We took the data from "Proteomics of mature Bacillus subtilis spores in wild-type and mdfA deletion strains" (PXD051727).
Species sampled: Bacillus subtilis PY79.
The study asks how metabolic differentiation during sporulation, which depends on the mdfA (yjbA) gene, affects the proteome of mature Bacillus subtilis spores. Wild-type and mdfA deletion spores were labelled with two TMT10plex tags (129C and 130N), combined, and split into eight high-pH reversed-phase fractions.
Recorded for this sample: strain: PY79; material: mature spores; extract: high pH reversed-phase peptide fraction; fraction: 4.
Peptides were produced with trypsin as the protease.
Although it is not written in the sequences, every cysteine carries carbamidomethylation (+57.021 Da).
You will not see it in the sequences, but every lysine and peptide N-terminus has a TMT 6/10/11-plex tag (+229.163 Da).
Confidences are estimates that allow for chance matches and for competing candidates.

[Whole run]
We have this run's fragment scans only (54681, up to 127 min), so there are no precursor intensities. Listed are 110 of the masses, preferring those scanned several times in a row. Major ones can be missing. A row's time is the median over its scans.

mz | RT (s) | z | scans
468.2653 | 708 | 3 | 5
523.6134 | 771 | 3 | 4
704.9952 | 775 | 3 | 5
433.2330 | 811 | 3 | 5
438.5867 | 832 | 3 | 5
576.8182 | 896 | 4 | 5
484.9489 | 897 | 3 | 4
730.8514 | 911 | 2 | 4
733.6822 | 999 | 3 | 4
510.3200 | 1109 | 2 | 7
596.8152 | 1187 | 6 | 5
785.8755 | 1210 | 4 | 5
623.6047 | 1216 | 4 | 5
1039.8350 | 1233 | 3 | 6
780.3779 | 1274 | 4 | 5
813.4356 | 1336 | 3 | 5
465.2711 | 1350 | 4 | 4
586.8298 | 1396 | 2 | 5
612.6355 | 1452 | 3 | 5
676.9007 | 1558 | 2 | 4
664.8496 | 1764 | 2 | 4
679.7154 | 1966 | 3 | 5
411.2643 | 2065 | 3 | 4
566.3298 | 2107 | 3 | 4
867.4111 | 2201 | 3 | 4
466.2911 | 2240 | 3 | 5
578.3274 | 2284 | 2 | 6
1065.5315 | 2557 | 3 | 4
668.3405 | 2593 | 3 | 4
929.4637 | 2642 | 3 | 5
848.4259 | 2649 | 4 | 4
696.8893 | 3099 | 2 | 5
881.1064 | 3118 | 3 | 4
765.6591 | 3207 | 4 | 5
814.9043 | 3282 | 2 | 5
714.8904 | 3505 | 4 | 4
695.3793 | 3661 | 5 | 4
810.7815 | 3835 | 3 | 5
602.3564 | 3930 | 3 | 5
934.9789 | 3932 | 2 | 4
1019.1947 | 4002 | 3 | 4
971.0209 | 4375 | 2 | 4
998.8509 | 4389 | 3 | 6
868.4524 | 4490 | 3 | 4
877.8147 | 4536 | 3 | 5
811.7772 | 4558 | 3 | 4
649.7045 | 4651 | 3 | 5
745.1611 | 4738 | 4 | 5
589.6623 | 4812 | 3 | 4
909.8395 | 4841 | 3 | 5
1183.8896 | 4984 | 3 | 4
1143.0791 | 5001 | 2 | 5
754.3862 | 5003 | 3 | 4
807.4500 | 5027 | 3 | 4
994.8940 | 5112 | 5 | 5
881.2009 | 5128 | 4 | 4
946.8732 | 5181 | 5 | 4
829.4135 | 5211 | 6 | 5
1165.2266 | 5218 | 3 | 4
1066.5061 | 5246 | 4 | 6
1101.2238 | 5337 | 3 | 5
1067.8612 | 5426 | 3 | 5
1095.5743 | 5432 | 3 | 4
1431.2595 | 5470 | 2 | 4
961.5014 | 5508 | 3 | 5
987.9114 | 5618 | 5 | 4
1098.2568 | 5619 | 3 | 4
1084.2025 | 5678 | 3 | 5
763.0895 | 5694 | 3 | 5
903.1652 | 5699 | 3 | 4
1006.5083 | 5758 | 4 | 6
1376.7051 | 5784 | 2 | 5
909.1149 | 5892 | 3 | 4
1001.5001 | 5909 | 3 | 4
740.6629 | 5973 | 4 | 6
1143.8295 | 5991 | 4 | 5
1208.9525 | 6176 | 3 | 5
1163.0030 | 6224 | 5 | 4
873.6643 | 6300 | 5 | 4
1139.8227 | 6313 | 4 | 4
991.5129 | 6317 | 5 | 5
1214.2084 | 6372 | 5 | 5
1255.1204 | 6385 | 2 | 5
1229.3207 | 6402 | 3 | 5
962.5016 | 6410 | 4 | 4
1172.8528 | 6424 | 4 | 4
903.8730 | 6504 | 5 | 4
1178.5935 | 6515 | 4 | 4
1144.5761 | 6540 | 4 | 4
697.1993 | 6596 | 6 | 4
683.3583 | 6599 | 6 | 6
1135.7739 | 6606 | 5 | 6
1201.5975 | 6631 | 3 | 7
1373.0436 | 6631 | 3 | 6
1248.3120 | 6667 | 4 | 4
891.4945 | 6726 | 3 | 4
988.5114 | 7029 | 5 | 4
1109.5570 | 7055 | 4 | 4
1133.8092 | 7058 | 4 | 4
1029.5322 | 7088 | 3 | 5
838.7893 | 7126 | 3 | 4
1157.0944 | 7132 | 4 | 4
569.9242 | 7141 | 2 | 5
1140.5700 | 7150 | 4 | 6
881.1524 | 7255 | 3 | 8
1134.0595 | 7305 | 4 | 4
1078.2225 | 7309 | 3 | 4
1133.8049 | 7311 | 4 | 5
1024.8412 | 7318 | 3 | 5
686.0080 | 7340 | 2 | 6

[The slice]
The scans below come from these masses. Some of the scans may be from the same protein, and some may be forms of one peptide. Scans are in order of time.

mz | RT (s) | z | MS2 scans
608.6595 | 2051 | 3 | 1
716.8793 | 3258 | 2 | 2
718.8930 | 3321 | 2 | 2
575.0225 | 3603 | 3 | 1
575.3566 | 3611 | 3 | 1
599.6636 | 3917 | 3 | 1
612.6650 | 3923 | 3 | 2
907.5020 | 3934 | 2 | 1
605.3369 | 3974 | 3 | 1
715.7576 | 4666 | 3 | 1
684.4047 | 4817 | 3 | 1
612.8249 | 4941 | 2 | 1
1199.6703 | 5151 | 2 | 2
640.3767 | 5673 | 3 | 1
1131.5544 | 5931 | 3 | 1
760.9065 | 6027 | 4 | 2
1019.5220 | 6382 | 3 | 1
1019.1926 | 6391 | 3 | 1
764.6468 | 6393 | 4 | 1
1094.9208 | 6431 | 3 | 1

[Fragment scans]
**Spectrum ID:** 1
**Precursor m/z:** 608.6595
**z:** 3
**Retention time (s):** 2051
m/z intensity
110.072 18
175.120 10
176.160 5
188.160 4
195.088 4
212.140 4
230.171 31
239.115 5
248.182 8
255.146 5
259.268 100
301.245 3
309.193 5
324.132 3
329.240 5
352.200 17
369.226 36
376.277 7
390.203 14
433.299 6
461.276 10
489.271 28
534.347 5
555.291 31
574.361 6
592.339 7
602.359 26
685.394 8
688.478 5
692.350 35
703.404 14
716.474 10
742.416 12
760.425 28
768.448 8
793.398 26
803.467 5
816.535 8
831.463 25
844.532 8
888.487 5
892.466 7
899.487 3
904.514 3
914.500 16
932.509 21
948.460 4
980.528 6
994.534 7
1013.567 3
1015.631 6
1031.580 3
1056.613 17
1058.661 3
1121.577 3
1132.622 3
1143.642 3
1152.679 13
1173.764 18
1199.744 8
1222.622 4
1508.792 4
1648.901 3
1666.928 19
Explained peaks: 175.120 -> y1+ | 369.226 -> y3+ | 555.291 -> y5+ | 692.350 -> y6+ | 793.398 -> y7+ | 892.466 -> y8+ | 1121.577 -> y11+ | 1222.622 -> y12+ | 390.203 -> b1+ | 489.271 -> b2+ | 602.359 -> b3+ | 703.404 -> b4+ | 760.425 -> b5+ | 831.463 -> b6+ | 932.509 -> b7+ | 1031.580 -> b8+ | 1132.622 -> b9+ | 255.146 -> y2-NH3+ | 352.200 -> y3-NH3+ | 685.394 -> b4-H2O+ | 742.416 -> b5-H2O+ | 914.500 -> b7-H2O+ | 1013.567 -> b8-H2O+ | 461.276 -> a2+ | 574.361 -> a3+ | 803.467 -> a6+ | 904.514 -> a7+ | 195.088 -> int(HG) | 239.115 -> int(TH) | 324.132 -> int(HGE) | 110.072 -> H immonium | 230.171 -> cleaved tag
Possible peptides:
1. CVITGATVTHGEPPR, 0.99
From: ATP-dependent Clp protease ATP-binding subunit ClpX (clpX, P50866)

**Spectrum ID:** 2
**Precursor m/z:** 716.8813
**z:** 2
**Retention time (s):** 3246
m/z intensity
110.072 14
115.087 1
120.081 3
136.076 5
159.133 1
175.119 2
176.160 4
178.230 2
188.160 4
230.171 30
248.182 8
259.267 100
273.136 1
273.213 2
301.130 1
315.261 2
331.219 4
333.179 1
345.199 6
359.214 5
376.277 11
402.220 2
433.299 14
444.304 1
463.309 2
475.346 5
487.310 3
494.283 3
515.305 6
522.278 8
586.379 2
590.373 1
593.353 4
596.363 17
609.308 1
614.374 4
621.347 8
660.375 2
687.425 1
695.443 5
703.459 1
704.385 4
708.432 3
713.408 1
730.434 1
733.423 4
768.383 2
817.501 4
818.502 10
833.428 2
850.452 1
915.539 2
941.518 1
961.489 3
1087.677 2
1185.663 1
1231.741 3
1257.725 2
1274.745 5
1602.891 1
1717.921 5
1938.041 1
Explained peaks: nothing assigned
Possible peptides: none found

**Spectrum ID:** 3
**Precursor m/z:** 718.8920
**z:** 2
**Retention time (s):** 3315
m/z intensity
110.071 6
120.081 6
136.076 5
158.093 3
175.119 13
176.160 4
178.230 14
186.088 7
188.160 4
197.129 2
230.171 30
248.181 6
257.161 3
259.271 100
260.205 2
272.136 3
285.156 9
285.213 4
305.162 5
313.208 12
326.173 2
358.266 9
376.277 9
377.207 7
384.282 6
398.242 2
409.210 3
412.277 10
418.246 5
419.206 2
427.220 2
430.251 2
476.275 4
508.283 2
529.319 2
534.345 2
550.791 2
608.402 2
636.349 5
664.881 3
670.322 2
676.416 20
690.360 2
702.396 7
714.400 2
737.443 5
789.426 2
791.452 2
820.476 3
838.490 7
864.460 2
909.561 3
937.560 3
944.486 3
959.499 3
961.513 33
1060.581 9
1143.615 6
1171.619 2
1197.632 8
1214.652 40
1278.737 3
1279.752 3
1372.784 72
Explained peaks: 175.119 -> y1+ | 636.349 -> y5+ | 864.460 -> y7+ | 961.513 -> y8+ | 1060.581 -> y9+ | 377.207 -> b1+ | 476.275 -> b2+ | 158.093 -> y1-NH3+ | 272.136 -> y2-NH3+ | 419.206 -> y3-NH3+ | 944.486 -> y8-NH3+ | 412.277 -> b2-CH4SO+ | 608.402 -> b4-CH4SO+ | 737.443 -> b5-CH4SO+ | 838.490 -> b6-CH4SO+ | 937.560 -> b7-CH4SO+ | 120.081 -> F immonium | 230.171 -> cleaved tag
Possible peptides:
1. M(ox)VPVETVFNR, 0.99
From: Chemotaxis protein CheA (cheA, P29072)

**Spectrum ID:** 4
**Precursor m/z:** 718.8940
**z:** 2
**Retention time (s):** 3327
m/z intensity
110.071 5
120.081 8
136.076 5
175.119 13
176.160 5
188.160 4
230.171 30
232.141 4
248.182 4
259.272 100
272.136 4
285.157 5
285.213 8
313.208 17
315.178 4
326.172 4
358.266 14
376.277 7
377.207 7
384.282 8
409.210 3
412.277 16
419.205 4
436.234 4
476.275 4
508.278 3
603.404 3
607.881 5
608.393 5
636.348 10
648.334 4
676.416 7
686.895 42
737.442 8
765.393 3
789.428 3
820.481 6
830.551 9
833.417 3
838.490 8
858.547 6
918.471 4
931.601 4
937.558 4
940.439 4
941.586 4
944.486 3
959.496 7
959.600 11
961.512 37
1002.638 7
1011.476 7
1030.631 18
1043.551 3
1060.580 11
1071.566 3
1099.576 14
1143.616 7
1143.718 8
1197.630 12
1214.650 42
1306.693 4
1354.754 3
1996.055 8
The same precursor as scan 3 and at about the same time. Recurring here: that scan's b1+, b2+, y1+, y5+, y8+ and y9+.
Explained peaks: 175.119 -> y1+ | 436.234 -> y3+ | 636.348 -> y5+ | 765.393 -> y6+ | 961.512 -> y8+ | 1060.580 -> y9+ | 377.207 -> b1+ | 476.275 -> b2+ | 272.136 -> y2-NH3+ | 419.205 -> y3-NH3+ | 944.486 -> y8-NH3+ | 1043.551 -> y9-NH3+ | 412.277 -> b2-CH4SO+ | 737.442 -> b5-CH4SO+ | 838.490 -> b6-CH4SO+ | 937.558 -> b7-CH4SO+ | 686.895 -> prec-CH4SO++ | 120.081 -> F immonium | 230.171 -> cleaved tag
Possible peptides:
1. M(ox)VPVETVFNR, 0.99
From: Chemotaxis protein CheA (cheA, P29072)

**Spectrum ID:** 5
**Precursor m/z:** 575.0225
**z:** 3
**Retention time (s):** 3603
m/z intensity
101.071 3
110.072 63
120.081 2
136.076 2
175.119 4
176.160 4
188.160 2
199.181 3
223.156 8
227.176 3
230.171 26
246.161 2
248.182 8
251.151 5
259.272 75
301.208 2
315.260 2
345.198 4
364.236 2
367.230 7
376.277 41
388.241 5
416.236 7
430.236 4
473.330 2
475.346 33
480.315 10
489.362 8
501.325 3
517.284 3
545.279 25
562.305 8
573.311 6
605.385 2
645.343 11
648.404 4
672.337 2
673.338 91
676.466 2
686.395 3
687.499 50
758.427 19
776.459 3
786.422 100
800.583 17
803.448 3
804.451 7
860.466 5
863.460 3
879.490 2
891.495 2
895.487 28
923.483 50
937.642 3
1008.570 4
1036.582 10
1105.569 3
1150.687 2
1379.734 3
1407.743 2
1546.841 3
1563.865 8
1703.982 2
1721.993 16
Explained peaks: 376.277 -> y1+ | 475.346 -> y2+ | 687.499 -> y4+ | 800.583 -> y5+ | 937.642 -> y6+ | 345.198 -> b1+ | 416.236 -> b2+ | 545.279 -> b3+ | 673.338 -> b4+ | 786.422 -> b5+ | 923.483 -> b6+ | 388.241 -> a2+ | 517.284 -> a3+ | 645.343 -> a4+ | 758.427 -> a5+ | 895.487 -> a6+ | 199.181 -> int(II-CO) | 223.156 -> int(LH-CO) | 227.176 -> int(II) | 251.151 -> int(LH) | 364.236 -> int(LHI) | 101.071 -> Q immonium | 110.072 -> H immonium | 230.171 -> cleaved tag
Possible peptides:
1. DAEQLHIIVVK, 0.99
From: Chemotaxis protein CheA (cheA, P29072)

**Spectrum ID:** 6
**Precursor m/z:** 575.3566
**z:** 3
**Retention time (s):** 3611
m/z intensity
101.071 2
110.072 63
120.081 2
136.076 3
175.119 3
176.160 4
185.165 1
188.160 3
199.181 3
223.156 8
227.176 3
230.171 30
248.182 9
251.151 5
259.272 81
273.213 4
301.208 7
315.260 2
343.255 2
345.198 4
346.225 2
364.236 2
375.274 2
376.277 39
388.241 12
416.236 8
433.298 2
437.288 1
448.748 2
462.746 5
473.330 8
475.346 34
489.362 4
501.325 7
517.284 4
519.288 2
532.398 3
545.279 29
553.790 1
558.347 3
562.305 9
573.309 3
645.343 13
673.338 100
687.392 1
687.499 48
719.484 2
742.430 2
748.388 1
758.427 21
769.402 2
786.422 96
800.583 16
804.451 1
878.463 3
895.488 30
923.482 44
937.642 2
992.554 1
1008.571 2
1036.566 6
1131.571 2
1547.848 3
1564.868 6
Explained peaks: 376.277 -> y1+ | 475.346 -> y2+ | 687.499 -> y4+ | 800.583 -> y5+ | 937.642 -> y6+ | 345.198 -> b1+ | 416.236 -> b2+ | 545.279 -> b3+ | 673.338 -> b4+ | 786.422 -> b5+ | 923.482 -> b6+ | 1036.566 -> b7+ | 769.402 -> b5-NH3+ | 388.241 -> a2+ | 517.284 -> a3+ | 645.343 -> a4+ | 758.427 -> a5+ | 895.488 -> a6+ | 1008.571 -> a7+ | 199.181 -> int(II-CO) | 223.156 -> int(LH-CO) | 227.176 -> int(II) | 251.151 -> int(LH) | 364.236 -> int(LHI) | 101.071 -> Q immonium | 110.072 -> H immonium | 230.171 -> cleaved tag
Possible peptides:
1. DAEQLHIIVVK selected as M+1, 0.99
From: Chemotaxis protein CheA (cheA, P29072)

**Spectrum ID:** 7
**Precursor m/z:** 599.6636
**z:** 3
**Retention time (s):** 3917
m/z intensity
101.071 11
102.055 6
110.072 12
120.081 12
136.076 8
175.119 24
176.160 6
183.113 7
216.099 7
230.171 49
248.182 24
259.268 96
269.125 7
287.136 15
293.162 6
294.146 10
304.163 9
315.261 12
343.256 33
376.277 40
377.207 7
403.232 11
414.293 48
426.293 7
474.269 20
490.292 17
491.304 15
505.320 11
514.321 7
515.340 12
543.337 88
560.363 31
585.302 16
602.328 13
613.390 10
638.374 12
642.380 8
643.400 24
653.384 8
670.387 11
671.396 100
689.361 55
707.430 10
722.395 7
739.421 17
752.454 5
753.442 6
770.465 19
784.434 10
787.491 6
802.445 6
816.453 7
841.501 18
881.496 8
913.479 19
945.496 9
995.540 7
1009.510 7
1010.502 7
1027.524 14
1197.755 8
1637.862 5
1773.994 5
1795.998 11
Explained peaks: 175.119 -> y1+ | 304.163 -> y2+ | 403.232 -> y3+ | 474.269 -> y4+ | 602.328 -> y5+ | 689.361 -> y6+ | 802.445 -> y7+ | 913.479 -> y8+ | 1027.524 -> y9+ | 343.256 -> b1+ | 414.293 -> b2+ | 543.337 -> b3+ | 671.396 -> b4+ | 770.465 -> b5+ | 995.540 -> b7+ | 287.136 -> y2-NH3+ | 585.302 -> y5-NH3+ | 784.434 -> y7-H2O+ | 1009.510 -> y9-H2O+ | 1010.502 -> y9-NH3+ | 653.384 -> b4-H2O+ | 752.454 -> b5-H2O+ | 753.442 -> b5-NH3+ | 315.261 -> a1+ | 515.340 -> a3+ | 643.400 -> a4+ | 216.099 -> int(SQ) | 101.071 -> Q immonium | 102.055 -> E immonium | 230.171 -> cleaved tag
Possible peptides:
1. IAEQVNQ(-nh3)LSQAVER, 0.40
2. IAEQVN(-nh3)QLSQAVER, 0.35
3. anything else, 0.25
From: Protein YxeE (yxeE, P54944), if the peptide is right

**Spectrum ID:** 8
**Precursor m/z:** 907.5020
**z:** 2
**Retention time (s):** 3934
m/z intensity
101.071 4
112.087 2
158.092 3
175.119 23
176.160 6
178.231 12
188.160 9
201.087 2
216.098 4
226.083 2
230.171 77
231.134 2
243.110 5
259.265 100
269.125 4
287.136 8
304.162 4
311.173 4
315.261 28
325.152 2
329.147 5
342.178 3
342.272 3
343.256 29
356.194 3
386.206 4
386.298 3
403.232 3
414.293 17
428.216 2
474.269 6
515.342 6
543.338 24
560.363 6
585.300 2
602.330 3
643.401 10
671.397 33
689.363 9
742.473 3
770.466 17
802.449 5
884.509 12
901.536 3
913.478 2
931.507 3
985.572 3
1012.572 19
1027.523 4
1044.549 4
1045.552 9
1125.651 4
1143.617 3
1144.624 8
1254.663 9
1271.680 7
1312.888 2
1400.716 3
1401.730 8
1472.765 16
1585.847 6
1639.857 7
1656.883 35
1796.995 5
Explained peaks: 175.119 -> y1+ | 304.162 -> y2+ | 403.232 -> y3+ | 474.269 -> y4+ | 602.330 -> y5+ | 689.363 -> y6+ | 802.449 -> y7+ | 1044.549 -> y9+ | 1143.617 -> y10+ | 1271.680 -> y11+ | 1400.716 -> y12+ | 343.256 -> b1+ | 414.293 -> b2+ | 543.338 -> b3+ | 671.397 -> b4+ | 770.466 -> b5+ | 884.509 -> b6+ | 1012.572 -> b7+ | 1125.651 -> b8+ | 158.092 -> y1-NH3+ | 287.136 -> y2-NH3+ | 386.206 -> y3-NH3+ | 585.300 -> y5-NH3+ | 913.478 -> y8-NH3+ | 1027.523 -> y9-NH3+ | 1254.663 -> y11-NH3+ | 315.261 -> a1+ | 386.298 -> a2+ | 515.342 -> a3+ | 643.401 -> a4+ | 742.473 -> a5+ | 201.087 -> int(AE) | 216.098 -> int(SQ) | 243.110 -> int(NQ) | 329.147 -> int(AEQ) | 342.178 -> int(QVN) | 356.194 -> int(NQL) | 428.216 -> int(AEQV) | 101.071 -> Q immonium | 112.087 -> R-NH3 immonium | 230.171 -> cleaved tag
Possible peptides:
1. IAEQVNQLSQAVER, 0.99
From: Protein YxeE (yxeE, P54944)

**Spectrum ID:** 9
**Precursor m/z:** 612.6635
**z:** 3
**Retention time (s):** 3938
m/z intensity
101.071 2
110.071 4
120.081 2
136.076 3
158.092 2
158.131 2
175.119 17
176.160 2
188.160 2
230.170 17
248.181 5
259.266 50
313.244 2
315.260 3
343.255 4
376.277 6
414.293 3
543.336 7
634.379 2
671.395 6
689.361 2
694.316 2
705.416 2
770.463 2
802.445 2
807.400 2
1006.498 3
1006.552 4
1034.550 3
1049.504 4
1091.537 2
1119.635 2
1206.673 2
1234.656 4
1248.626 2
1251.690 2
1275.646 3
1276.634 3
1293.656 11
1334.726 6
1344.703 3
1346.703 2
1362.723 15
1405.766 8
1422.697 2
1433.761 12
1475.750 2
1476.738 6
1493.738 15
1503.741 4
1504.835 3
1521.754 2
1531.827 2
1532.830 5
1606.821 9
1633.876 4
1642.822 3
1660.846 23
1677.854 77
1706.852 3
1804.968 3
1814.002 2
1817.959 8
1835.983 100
Explained peaks: nothing assigned
Possible peptides: none found

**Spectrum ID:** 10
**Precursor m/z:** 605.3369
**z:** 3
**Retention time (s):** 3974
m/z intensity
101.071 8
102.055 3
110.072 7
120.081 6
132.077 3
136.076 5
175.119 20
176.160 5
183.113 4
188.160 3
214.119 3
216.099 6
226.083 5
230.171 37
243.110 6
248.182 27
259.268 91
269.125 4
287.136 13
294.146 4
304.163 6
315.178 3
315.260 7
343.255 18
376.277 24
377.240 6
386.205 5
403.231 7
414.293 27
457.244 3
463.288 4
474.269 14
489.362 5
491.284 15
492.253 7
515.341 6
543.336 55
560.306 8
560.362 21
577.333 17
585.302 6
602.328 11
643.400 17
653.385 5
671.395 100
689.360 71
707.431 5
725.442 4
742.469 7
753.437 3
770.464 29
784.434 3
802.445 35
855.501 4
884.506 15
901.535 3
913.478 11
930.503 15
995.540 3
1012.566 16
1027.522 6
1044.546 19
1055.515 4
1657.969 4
Same neutral mass as scan 8, in a different charge state. Shared peaks include that scan's y1+, y2+, y3+, y4+, y5+, y6+, y7+ and y9+.
Explained peaks: 175.119 -> y1+ | 304.163 -> y2+ | 403.231 -> y3+ | 474.269 -> y4+ | 602.328 -> y5+ | 689.360 -> y6+ | 802.445 -> y7+ | 930.503 -> y8+ | 1044.546 -> y9+ | 343.255 -> b1+ | 414.293 -> b2+ | 543.336 -> b3+ | 671.395 -> b4+ | 770.464 -> b5+ | 884.506 -> b6+ | 1012.566 -> b7+ | 287.136 -> y2-NH3+ | 386.205 -> y3-NH3+ | 457.244 -> y4-NH3+ | 585.302 -> y5-NH3+ | 784.434 -> y7-H2O+ | 913.478 -> y8-NH3+ | 1027.522 -> y9-NH3+ | 653.385 -> b4-H2O+ | 753.437 -> b5-NH3+ | 995.540 -> b7-NH3+ | 315.260 -> a1+ | 515.341 -> a3+ | 643.400 -> a4+ | 742.469 -> a5+ | 214.119 -> int(VN) | 216.099 -> int(SQ) | 243.110 -> int(NQ) | 101.071 -> Q immonium | 102.055 -> E immonium | 230.171 -> cleaved tag
Possible peptides:
1. IAEQVNQLSQAVER, 0.99
From: Protein YxeE (yxeE, P54944)

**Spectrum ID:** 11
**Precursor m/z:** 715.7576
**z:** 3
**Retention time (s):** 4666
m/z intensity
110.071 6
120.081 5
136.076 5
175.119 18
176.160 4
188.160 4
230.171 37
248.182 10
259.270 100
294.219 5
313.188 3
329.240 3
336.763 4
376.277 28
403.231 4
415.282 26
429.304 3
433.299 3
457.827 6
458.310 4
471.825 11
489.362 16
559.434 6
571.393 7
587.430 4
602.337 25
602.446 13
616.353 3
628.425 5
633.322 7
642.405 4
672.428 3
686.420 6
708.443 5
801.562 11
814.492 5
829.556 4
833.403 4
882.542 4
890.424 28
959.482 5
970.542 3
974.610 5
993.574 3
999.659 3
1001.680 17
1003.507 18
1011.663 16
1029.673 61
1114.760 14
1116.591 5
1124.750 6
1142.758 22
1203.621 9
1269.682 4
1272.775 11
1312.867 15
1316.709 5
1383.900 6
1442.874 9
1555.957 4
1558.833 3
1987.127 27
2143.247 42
Explained peaks: 175.119 -> y1+ | 403.231 -> y3+ | 633.322 -> y5+ | 833.403 -> y7+ | 890.424 -> y8+ | 1003.507 -> y9+ | 1116.591 -> y10+ | 1203.621 -> y11+ | 1316.709 -> y12+ | 1558.833 -> y14+ | 587.430 -> b1+ | 294.219 -> b1++ | 829.556 -> b3+ | 415.282 -> b3++ | 471.825 -> b4++ | 1029.673 -> b5+ | 1142.758 -> b6+ | 628.425 -> b7++ | 1312.867 -> b8+ | 1383.900 -> b9+ | 1011.663 -> b5-H2O+ | 1124.750 -> b6-H2O+ | 559.434 -> a1+ | 801.562 -> a3+ | 1001.680 -> a5+ | 1114.760 -> a6+ | 230.171 -> cleaved tag
Possible peptides:
1. KIELSIIGAETELDR, 0.99
From: Chemotaxis protein CheA (cheA, P29072)

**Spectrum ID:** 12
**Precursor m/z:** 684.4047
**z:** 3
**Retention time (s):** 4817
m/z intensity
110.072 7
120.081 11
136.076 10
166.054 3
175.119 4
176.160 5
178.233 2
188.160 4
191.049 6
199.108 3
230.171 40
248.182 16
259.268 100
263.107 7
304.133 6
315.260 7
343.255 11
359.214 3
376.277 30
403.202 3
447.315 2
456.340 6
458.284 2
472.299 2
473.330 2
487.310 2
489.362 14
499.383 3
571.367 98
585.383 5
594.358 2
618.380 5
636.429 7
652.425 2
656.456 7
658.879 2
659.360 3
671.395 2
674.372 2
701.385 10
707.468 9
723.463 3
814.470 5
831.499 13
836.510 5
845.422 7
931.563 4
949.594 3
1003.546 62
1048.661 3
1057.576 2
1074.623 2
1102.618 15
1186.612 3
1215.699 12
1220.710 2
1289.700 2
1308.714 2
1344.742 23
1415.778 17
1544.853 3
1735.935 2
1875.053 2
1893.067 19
Explained peaks: 376.277 -> y1+ | 489.362 -> y2+ | 636.429 -> y3+ | 707.468 -> y4+ | 836.510 -> y5+ | 949.594 -> y6+ | 1048.661 -> y7+ | 1220.710 -> y9+ | 359.214 -> b1+ | 831.499 -> b3+ | 1003.546 -> b5+ | 1102.618 -> b6+ | 1215.699 -> b7+ | 1344.742 -> b8+ | 1415.778 -> b9+ | 814.470 -> b3-NH3+ | 1074.623 -> a6+ | 120.081 -> F immonium | 230.171 -> cleaved tag
Possible peptides:
1. EKDGDVLEAFLK, 0.99
From: Uncharacterized protein YwlB (ywlB, P39152)

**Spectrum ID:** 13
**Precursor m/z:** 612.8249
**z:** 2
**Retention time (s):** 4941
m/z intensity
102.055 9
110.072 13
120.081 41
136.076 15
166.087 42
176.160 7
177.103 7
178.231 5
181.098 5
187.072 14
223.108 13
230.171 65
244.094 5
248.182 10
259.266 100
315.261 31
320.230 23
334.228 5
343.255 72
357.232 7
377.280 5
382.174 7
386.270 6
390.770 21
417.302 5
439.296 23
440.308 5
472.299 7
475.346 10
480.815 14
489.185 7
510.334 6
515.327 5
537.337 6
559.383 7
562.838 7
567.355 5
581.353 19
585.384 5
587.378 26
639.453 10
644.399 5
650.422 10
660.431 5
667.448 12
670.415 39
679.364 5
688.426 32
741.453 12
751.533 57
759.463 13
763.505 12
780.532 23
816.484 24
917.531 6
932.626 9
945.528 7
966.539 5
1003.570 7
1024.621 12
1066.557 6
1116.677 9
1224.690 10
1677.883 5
Explained peaks: 166.087 -> y1+ | 223.108 -> y2+ | 343.255 -> b1+ | 440.308 -> b2+ | 587.378 -> b3+ | 688.426 -> b4+ | 759.463 -> b5+ | 816.484 -> b6+ | 945.528 -> b7+ | 670.415 -> b4-H2O+ | 741.453 -> b5-H2O+ | 315.261 -> a1+ | 559.383 -> a3+ | 660.431 -> a4+ | 917.531 -> a7+ | 244.094 -> int(GEG) | 102.055 -> E immonium | 120.081 -> F immonium | 230.171 -> cleaved tag
Possible peptides:
1. IPFTAGEGGF, 0.99
From: Protein YxeE (yxeE, P54944)

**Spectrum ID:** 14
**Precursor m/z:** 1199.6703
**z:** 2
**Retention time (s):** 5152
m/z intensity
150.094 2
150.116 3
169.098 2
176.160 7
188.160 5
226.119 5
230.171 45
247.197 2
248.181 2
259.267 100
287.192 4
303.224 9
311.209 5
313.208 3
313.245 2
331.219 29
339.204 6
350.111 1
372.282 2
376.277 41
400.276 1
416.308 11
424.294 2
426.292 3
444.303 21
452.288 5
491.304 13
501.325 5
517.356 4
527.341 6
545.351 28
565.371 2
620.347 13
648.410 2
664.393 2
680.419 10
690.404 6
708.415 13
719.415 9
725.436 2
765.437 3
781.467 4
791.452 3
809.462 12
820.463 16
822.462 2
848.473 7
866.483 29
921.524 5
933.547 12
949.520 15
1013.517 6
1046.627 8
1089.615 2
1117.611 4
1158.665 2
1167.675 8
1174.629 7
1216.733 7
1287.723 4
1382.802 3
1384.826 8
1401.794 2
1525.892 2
Explained peaks: nothing assigned
Possible peptides: unassigned

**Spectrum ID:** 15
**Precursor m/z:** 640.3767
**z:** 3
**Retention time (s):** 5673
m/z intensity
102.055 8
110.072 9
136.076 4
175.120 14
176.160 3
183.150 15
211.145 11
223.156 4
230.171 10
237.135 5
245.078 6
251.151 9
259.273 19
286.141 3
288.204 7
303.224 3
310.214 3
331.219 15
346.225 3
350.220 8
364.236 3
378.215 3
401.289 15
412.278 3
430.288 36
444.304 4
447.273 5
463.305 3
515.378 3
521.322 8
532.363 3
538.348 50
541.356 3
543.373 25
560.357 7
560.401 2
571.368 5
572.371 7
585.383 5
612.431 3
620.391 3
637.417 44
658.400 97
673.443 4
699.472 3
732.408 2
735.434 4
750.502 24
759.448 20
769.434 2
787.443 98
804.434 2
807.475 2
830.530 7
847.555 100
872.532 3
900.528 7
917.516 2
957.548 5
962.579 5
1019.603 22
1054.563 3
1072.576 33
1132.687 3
Explained peaks: 175.120 -> y1+ | 288.204 -> y2+ | 401.289 -> y3+ | 538.348 -> y4+ | 637.417 -> y5+ | 750.502 -> y6+ | 847.555 -> y7+ | 962.579 -> y8+ | 1019.603 -> y9+ | 1132.687 -> y10+ | 331.219 -> b1+ | 430.288 -> b2+ | 543.373 -> b3+ | 658.400 -> b4+ | 787.443 -> b5+ | 900.528 -> b6+ | 957.548 -> b7+ | 1072.576 -> b8+ | 521.322 -> y4-NH3+ | 620.391 -> y5-NH3+ | 830.530 -> y7-NH3+ | 412.278 -> b2-H2O+ | 769.434 -> b5-H2O+ | 1054.563 -> b8-H2O+ | 303.224 -> a1+ | 515.378 -> a3+ | 759.448 -> a5+ | 872.532 -> a6+ | 183.150 -> int(PL-CO) | 211.145 -> int(PL) | 223.156 -> int(HL-CO) | 237.135 -> int(VH) | 245.078 -> int(DE) | 251.151 -> int(HL) | 286.141 -> int(IGD) | 310.214 -> int(PLV) | 350.220 -> int(LVH) | 364.236 -> int(HLI) | 447.273 -> int(PLVH) | 463.305 -> int(LVHL) | 560.357 -> int(PLVHL) | 673.443 -> int(PLVHLI) | 102.055 -> E immonium | 110.072 -> H immonium | 230.171 -> cleaved tag
Possible peptides:
1. TVIDEIGDPLVHLIR, 0.99
From: Chemotaxis protein CheA (cheA, P29072)

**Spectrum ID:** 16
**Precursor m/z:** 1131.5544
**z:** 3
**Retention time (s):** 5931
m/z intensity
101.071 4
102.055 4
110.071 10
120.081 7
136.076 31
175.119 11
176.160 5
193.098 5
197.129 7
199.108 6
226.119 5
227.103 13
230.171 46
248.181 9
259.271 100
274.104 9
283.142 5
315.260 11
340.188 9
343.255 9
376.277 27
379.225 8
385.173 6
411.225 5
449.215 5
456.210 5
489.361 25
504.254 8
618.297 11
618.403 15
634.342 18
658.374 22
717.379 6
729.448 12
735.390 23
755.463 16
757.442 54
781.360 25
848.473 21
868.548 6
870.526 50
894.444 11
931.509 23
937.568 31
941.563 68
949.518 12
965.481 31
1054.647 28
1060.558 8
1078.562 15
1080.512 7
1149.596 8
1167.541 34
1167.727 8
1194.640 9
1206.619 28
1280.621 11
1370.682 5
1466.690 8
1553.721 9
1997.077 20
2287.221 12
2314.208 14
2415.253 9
Explained peaks: nothing assigned
Possible peptides: not identified

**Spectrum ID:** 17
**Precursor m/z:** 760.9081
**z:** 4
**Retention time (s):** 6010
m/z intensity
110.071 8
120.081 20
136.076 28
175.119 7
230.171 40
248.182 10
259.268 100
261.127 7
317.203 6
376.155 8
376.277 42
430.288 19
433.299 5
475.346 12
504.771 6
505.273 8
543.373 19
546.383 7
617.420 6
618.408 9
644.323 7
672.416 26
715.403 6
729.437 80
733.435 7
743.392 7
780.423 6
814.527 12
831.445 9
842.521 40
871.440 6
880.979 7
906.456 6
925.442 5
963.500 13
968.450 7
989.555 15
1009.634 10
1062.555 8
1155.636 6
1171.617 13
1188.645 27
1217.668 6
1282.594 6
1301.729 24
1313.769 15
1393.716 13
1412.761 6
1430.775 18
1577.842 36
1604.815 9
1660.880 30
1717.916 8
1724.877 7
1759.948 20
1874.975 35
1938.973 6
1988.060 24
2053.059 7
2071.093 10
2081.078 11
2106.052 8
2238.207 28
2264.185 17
Explained peaks: 376.277 -> y1+ | 618.408 -> y3+ | 733.435 -> y4+ | 1188.645 -> y8+ | 1301.729 -> y9+ | 1430.775 -> y10+ | 1577.842 -> y11+ | 1724.877 -> y12+ | 1938.973 -> y14+ | 317.203 -> b1+ | 430.288 -> b2+ | 543.373 -> b3+ | 672.416 -> b4+ | 729.437 -> b5+ | 842.521 -> b6+ | 989.555 -> b7+ | 1217.668 -> b9+ | 1171.617 -> y8-NH3+ | 1412.761 -> y10-H2O+ | 780.423 -> y11-H2O++ | 1660.880 -> y12-CH4SO+ | 1759.948 -> y13-CH4SO+ | 1874.975 -> y14-CH4SO+ | 1988.060 -> y15-CH4SO+ | 814.527 -> a6+ | 261.127 -> int(IM(ox)) | 376.155 -> int(M(ox)LD) | 120.081 -> F immonium | 230.171 -> cleaved tag
Possible peptides:
1. SIIEGIM(ox)LDVM(ox)FELPSRDDIEK, 0.99
From: ATP-dependent Clp protease ATP-binding subunit ClpX (clpX, P50866)

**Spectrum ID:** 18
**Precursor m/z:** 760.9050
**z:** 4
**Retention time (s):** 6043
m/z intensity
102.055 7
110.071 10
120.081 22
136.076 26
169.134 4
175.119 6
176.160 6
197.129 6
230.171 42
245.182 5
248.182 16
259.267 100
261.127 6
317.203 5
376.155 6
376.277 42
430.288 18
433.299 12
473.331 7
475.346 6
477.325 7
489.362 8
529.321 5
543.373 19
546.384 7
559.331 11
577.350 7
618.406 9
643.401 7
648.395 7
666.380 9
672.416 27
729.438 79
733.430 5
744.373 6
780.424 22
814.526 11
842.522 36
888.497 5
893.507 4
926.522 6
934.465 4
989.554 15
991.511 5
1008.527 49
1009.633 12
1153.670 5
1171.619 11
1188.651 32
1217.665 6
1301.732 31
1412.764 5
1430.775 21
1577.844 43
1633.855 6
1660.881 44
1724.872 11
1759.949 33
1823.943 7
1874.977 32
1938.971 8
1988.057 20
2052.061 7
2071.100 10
Same precursor as scan 17. The peaks in common include scan 17's y3+, y4+, y8+, y9+, y10+, y11+, y12+ and y14+.
Explained peaks: 376.277 -> y1+ | 618.406 -> y3+ | 733.430 -> y4+ | 1188.651 -> y8+ | 1301.732 -> y9+ | 1430.775 -> y10+ | 1577.844 -> y11+ | 1724.872 -> y12+ | 1823.943 -> y13+ | 1938.971 -> y14+ | 2052.061 -> y15+ | 317.203 -> b1+ | 430.288 -> b2+ | 543.373 -> b3+ | 672.416 -> b4+ | 729.438 -> b5+ | 842.522 -> b6+ | 989.554 -> b7+ | 1217.665 -> b9+ | 1171.619 -> y8-NH3+ | 1412.764 -> y10-H2O+ | 780.424 -> y11-H2O++ | 1660.881 -> y12-CH4SO+ | 1759.949 -> y13-CH4SO+ | 1874.977 -> y14-CH4SO+ | 1988.057 -> y15-CH4SO+ | 1153.670 -> b9-CH4SO+ | 814.526 -> a6+ | 261.127 -> int(IM(ox)) | 376.155 -> int(M(ox)LD) | 102.055 -> E immonium | 120.081 -> F immonium | 230.171 -> cleaved tag
Possible peptides:
1. SIIEGIM(ox)LDVM(ox)FELPSRDDIEK, 0.98
From: ATP-dependent Clp protease ATP-binding subunit ClpX (clpX, P50866)

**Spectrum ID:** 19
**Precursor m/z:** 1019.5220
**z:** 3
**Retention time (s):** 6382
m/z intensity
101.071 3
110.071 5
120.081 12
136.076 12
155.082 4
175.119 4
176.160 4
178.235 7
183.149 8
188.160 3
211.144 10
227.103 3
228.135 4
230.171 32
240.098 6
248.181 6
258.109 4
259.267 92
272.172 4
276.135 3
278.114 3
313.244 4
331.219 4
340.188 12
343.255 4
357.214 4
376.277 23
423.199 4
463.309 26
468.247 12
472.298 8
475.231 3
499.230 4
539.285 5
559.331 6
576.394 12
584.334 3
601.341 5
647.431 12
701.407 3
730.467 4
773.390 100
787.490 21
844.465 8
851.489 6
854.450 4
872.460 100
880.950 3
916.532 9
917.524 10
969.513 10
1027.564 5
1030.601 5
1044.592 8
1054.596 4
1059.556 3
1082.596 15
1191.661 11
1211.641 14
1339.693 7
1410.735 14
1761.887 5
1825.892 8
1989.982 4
Explained peaks: 376.277 -> y1+ | 463.309 -> y2+ | 576.394 -> y3+ | 647.431 -> y4+ | 851.489 -> y6+ | 343.255 -> b1+ | 472.298 -> b2+ | 601.341 -> b3+ | 773.390 -> b5+ | 872.460 -> b6+ | 969.513 -> b7+ | 1082.596 -> b8+ | 1211.641 -> b9+ | 1339.693 -> b10+ | 1410.735 -> b11+ | 730.467 -> y5-CH4SO+ | 787.490 -> y6-CH4SO+ | 916.532 -> y7-CH4SO+ | 1044.592 -> y8-CH4SO+ | 1191.661 -> y9-CH4SO+ | 854.450 -> b6-H2O+ | 844.465 -> a6+ | 1054.596 -> a8+ | 183.149 -> int(PL-CO) | 211.144 -> int(PL) | 240.098 -> int(EQ-H2O) | 258.109 -> int(EQ) | 276.135 -> int(FQ) | 340.188 -> int(PLE) | 468.247 -> int(PLEQ) | 539.285 -> int(PLEQA) | 101.071 -> Q immonium | 120.081 -> F immonium | 136.076 -> Y immonium | 230.171 -> cleaved tag
Possible peptides:
1. LEEGDVPLEQAIN(deam)YFQEGM(ox)ALSK, 0.65
2. LEEGDVPLEQAINYFQ(deam)EGM(ox)ALSK, 0.15
3. LEEGDVPLEQAINYFQEGM(ox)ALSK selected as M+1, 0.10
From: Exodeoxyribonuclease 7 small subunit (xseB, P54522)

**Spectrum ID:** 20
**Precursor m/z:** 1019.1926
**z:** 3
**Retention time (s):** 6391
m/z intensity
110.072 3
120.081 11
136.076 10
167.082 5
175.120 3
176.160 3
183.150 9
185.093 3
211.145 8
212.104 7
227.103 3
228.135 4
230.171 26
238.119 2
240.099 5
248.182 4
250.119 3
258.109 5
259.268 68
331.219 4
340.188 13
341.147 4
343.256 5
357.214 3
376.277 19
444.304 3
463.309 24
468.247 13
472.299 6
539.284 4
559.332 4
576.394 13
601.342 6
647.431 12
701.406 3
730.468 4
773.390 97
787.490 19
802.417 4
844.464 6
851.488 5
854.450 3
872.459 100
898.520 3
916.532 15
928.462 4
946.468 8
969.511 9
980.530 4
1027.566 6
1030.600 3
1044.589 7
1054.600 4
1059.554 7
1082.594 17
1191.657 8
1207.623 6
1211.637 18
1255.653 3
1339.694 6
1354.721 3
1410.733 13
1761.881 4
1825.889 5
Explained peaks: 376.277 -> y1+ | 463.309 -> y2+ | 576.394 -> y3+ | 647.431 -> y4+ | 851.488 -> y6+ | 980.530 -> y7+ | 1255.653 -> y9+ | 343.256 -> b1+ | 472.299 -> b2+ | 601.342 -> b3+ | 773.390 -> b5+ | 872.459 -> b6+ | 969.511 -> b7+ | 1082.594 -> b8+ | 1211.637 -> b9+ | 1339.694 -> b10+ | 1410.733 -> b11+ | 730.468 -> y5-CH4SO+ | 787.490 -> y6-CH4SO+ | 916.532 -> y7-CH4SO+ | 1044.589 -> y8-CH4SO+ | 1191.657 -> y9-CH4SO+ | 1354.721 -> y10-CH4SO+ | 854.450 -> b6-H2O+ | 444.304 -> a2+ | 844.464 -> a6+ | 1054.600 -> a8+ | 183.150 -> int(PL-CO) | 211.145 -> int(PL) | 228.135 -> int(IN) | 240.099 -> int(EQ-H2O) | 258.109 -> int(EQ) | 340.188 -> int(PLE) | 468.247 -> int(PLEQ) | 539.284 -> int(PLEQA) | 120.081 -> F immonium | 136.076 -> Y immonium | 230.171 -> cleaved tag
Possible peptides:
1. LEEGDVPLEQAINYFQEGM(ox)ALSK, 0.99
From: Exodeoxyribonuclease 7 small subunit (xseB, P54522)

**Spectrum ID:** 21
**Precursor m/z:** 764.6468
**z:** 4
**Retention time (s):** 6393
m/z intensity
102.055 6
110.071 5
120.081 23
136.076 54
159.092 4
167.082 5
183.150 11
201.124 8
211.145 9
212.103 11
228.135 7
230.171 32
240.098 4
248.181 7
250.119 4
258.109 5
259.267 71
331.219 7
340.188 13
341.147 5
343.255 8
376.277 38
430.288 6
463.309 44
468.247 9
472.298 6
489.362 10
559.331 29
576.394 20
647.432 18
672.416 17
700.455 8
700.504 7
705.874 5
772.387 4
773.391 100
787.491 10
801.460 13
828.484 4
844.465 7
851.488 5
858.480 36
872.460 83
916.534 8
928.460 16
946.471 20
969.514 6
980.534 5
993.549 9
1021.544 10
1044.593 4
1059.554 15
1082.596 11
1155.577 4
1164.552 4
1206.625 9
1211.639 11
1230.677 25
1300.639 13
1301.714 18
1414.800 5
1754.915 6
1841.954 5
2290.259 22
The same neutral mass as scan 20, at another charge and at about the same time. Recurring here: that scan's b8+, b9+, y1+, y2+, y3+, y4+, y6+ and y7+.
Explained peaks: 376.277 -> y1+ | 463.309 -> y2+ | 576.394 -> y3+ | 647.432 -> y4+ | 851.488 -> y6+ | 980.534 -> y7+ | 343.255 -> b1+ | 472.298 -> b2+ | 773.391 -> b5+ | 872.460 -> b6+ | 969.514 -> b7+ | 1082.596 -> b8+ | 1211.639 -> b9+ | 787.491 -> y6-CH4SO+ | 916.534 -> y7-CH4SO+ | 1044.593 -> y8-CH4SO+ | 844.465 -> a6+ | 183.150 -> int(PL-CO) | 201.124 -> int(LS) | 211.145 -> int(PL) | 228.135 -> int(IN) | 240.098 -> int(EQ-H2O) | 258.109 -> int(EQ) | 340.188 -> int(PLE) | 468.247 -> int(PLEQ) | 102.055 -> E immonium | 120.081 -> F immonium | 136.076 -> Y immonium | 230.171 -> cleaved tag
Possible peptides:
1. LEEGDVPLEQAINYFQEGM(ox)ALSK, 0.99
From: Exodeoxyribonuclease 7 small subunit (xseB, P54522)

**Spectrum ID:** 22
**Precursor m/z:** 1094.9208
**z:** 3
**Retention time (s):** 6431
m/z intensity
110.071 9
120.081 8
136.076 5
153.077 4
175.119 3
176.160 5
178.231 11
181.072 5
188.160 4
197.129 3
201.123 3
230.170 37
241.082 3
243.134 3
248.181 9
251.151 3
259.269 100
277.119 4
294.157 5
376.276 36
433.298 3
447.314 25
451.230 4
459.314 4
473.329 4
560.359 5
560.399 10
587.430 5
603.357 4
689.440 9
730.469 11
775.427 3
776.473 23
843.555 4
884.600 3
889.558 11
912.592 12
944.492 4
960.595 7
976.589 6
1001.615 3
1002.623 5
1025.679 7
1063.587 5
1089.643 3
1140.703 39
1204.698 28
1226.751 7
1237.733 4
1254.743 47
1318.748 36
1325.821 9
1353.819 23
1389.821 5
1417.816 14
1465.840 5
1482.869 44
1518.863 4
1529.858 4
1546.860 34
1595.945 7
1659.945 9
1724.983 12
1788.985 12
Explained peaks: 376.276 -> y1+ | 447.314 -> y2+ | 560.399 -> y3+ | 689.440 -> y4+ | 776.473 -> y5+ | 889.558 -> y6+ | 960.595 -> y7+ | 1089.643 -> y8+ | 587.430 -> b1+ | 976.589 -> b4+ | 1204.698 -> b6+ | 1318.748 -> b7+ | 1417.816 -> b8+ | 1546.860 -> b9+ | 1659.945 -> b10+ | 1788.985 -> b11+ | 912.592 -> b4-CH4SO+ | 1025.679 -> b5-CH4SO+ | 1140.703 -> b6-CH4SO+ | 1254.743 -> b7-CH4SO+ | 1353.819 -> b8-CH4SO+ | 1482.869 -> b9-CH4SO+ | 1595.945 -> b10-CH4SO+ | 1724.983 -> b11-CH4SO+ | 1389.821 -> a8+ | 1518.863 -> a9+ | 120.081 -> F immonium | 230.170 -> cleaved tag
Possible peptides:
1. KM(ox)LELDNVELEFEEEALSEIAK, 0.99
From: ATP-dependent Clp protease ATP-binding subunit ClpX (clpX, P50866)

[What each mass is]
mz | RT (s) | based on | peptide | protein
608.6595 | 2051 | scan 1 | CVITGATVTHGEPPR | clpX
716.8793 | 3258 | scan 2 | unknown | -
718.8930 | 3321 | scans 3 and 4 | M(ox)VPVETVFNR | cheA
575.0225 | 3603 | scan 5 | DAEQLHIIVVK | cheA
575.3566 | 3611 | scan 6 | DAEQLHIIVVK selected as M+1 | cheA
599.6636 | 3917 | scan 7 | IAEQVNQ(-nh3)LSQAVER (only a guess) | yxeE, if the peptide is right
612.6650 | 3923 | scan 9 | unknown | -
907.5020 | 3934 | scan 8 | IAEQVNQLSQAVER | yxeE
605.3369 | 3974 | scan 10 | IAEQVNQLSQAVER | yxeE
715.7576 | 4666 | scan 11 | KIELSIIGAETELDR | cheA
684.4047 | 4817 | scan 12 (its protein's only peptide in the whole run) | EKDGDVLEAFLK | ywlB (rests on one peptide)
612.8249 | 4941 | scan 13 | IPFTAGEGGF | yxeE
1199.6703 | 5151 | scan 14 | unknown | -
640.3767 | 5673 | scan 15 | TVIDEIGDPLVHLIR | cheA
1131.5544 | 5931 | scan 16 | unknown | -
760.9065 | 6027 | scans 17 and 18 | SIIEGIM(ox)LDVM(ox)FELPSRDDIEK | clpX
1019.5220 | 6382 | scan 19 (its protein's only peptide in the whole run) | LEEGDVPLEQAIN(deam)YFQEGM(ox)ALSK (uncertain) | xseB (rests on one peptide)
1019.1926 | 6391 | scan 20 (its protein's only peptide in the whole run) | LEEGDVPLEQAINYFQEGM(ox)ALSK | xseB (rests on one peptide)
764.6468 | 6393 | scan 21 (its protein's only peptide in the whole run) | LEEGDVPLEQAINYFQEGM(ox)ALSK | xseB (rests on one peptide)
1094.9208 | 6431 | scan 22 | KM(ox)LELDNVELEFEEEALSEIAK | clpX

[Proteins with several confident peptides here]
- Scans 1, 17, 18 and 22: 3 peptides of ATP-dependent Clp protease ATP-binding subunit ClpX (clpX, P50866). These scans cover residues 333-354 and 368-404 of its 420 residues.
- Scans 3, 4, 5, 6, 11 and 15: 4 peptides of Chemotaxis protein CheA (cheA, P29072). These scans cover residues 354-363, 378-407 and 606-616 of its 672 residues.
- Scans 8, 10 and 13: 2 peptides of Protein YxeE (yxeE, P54944). These scans cover residues 78-91 and 112-121 of its 121 residues. Scan 7 may belong here too.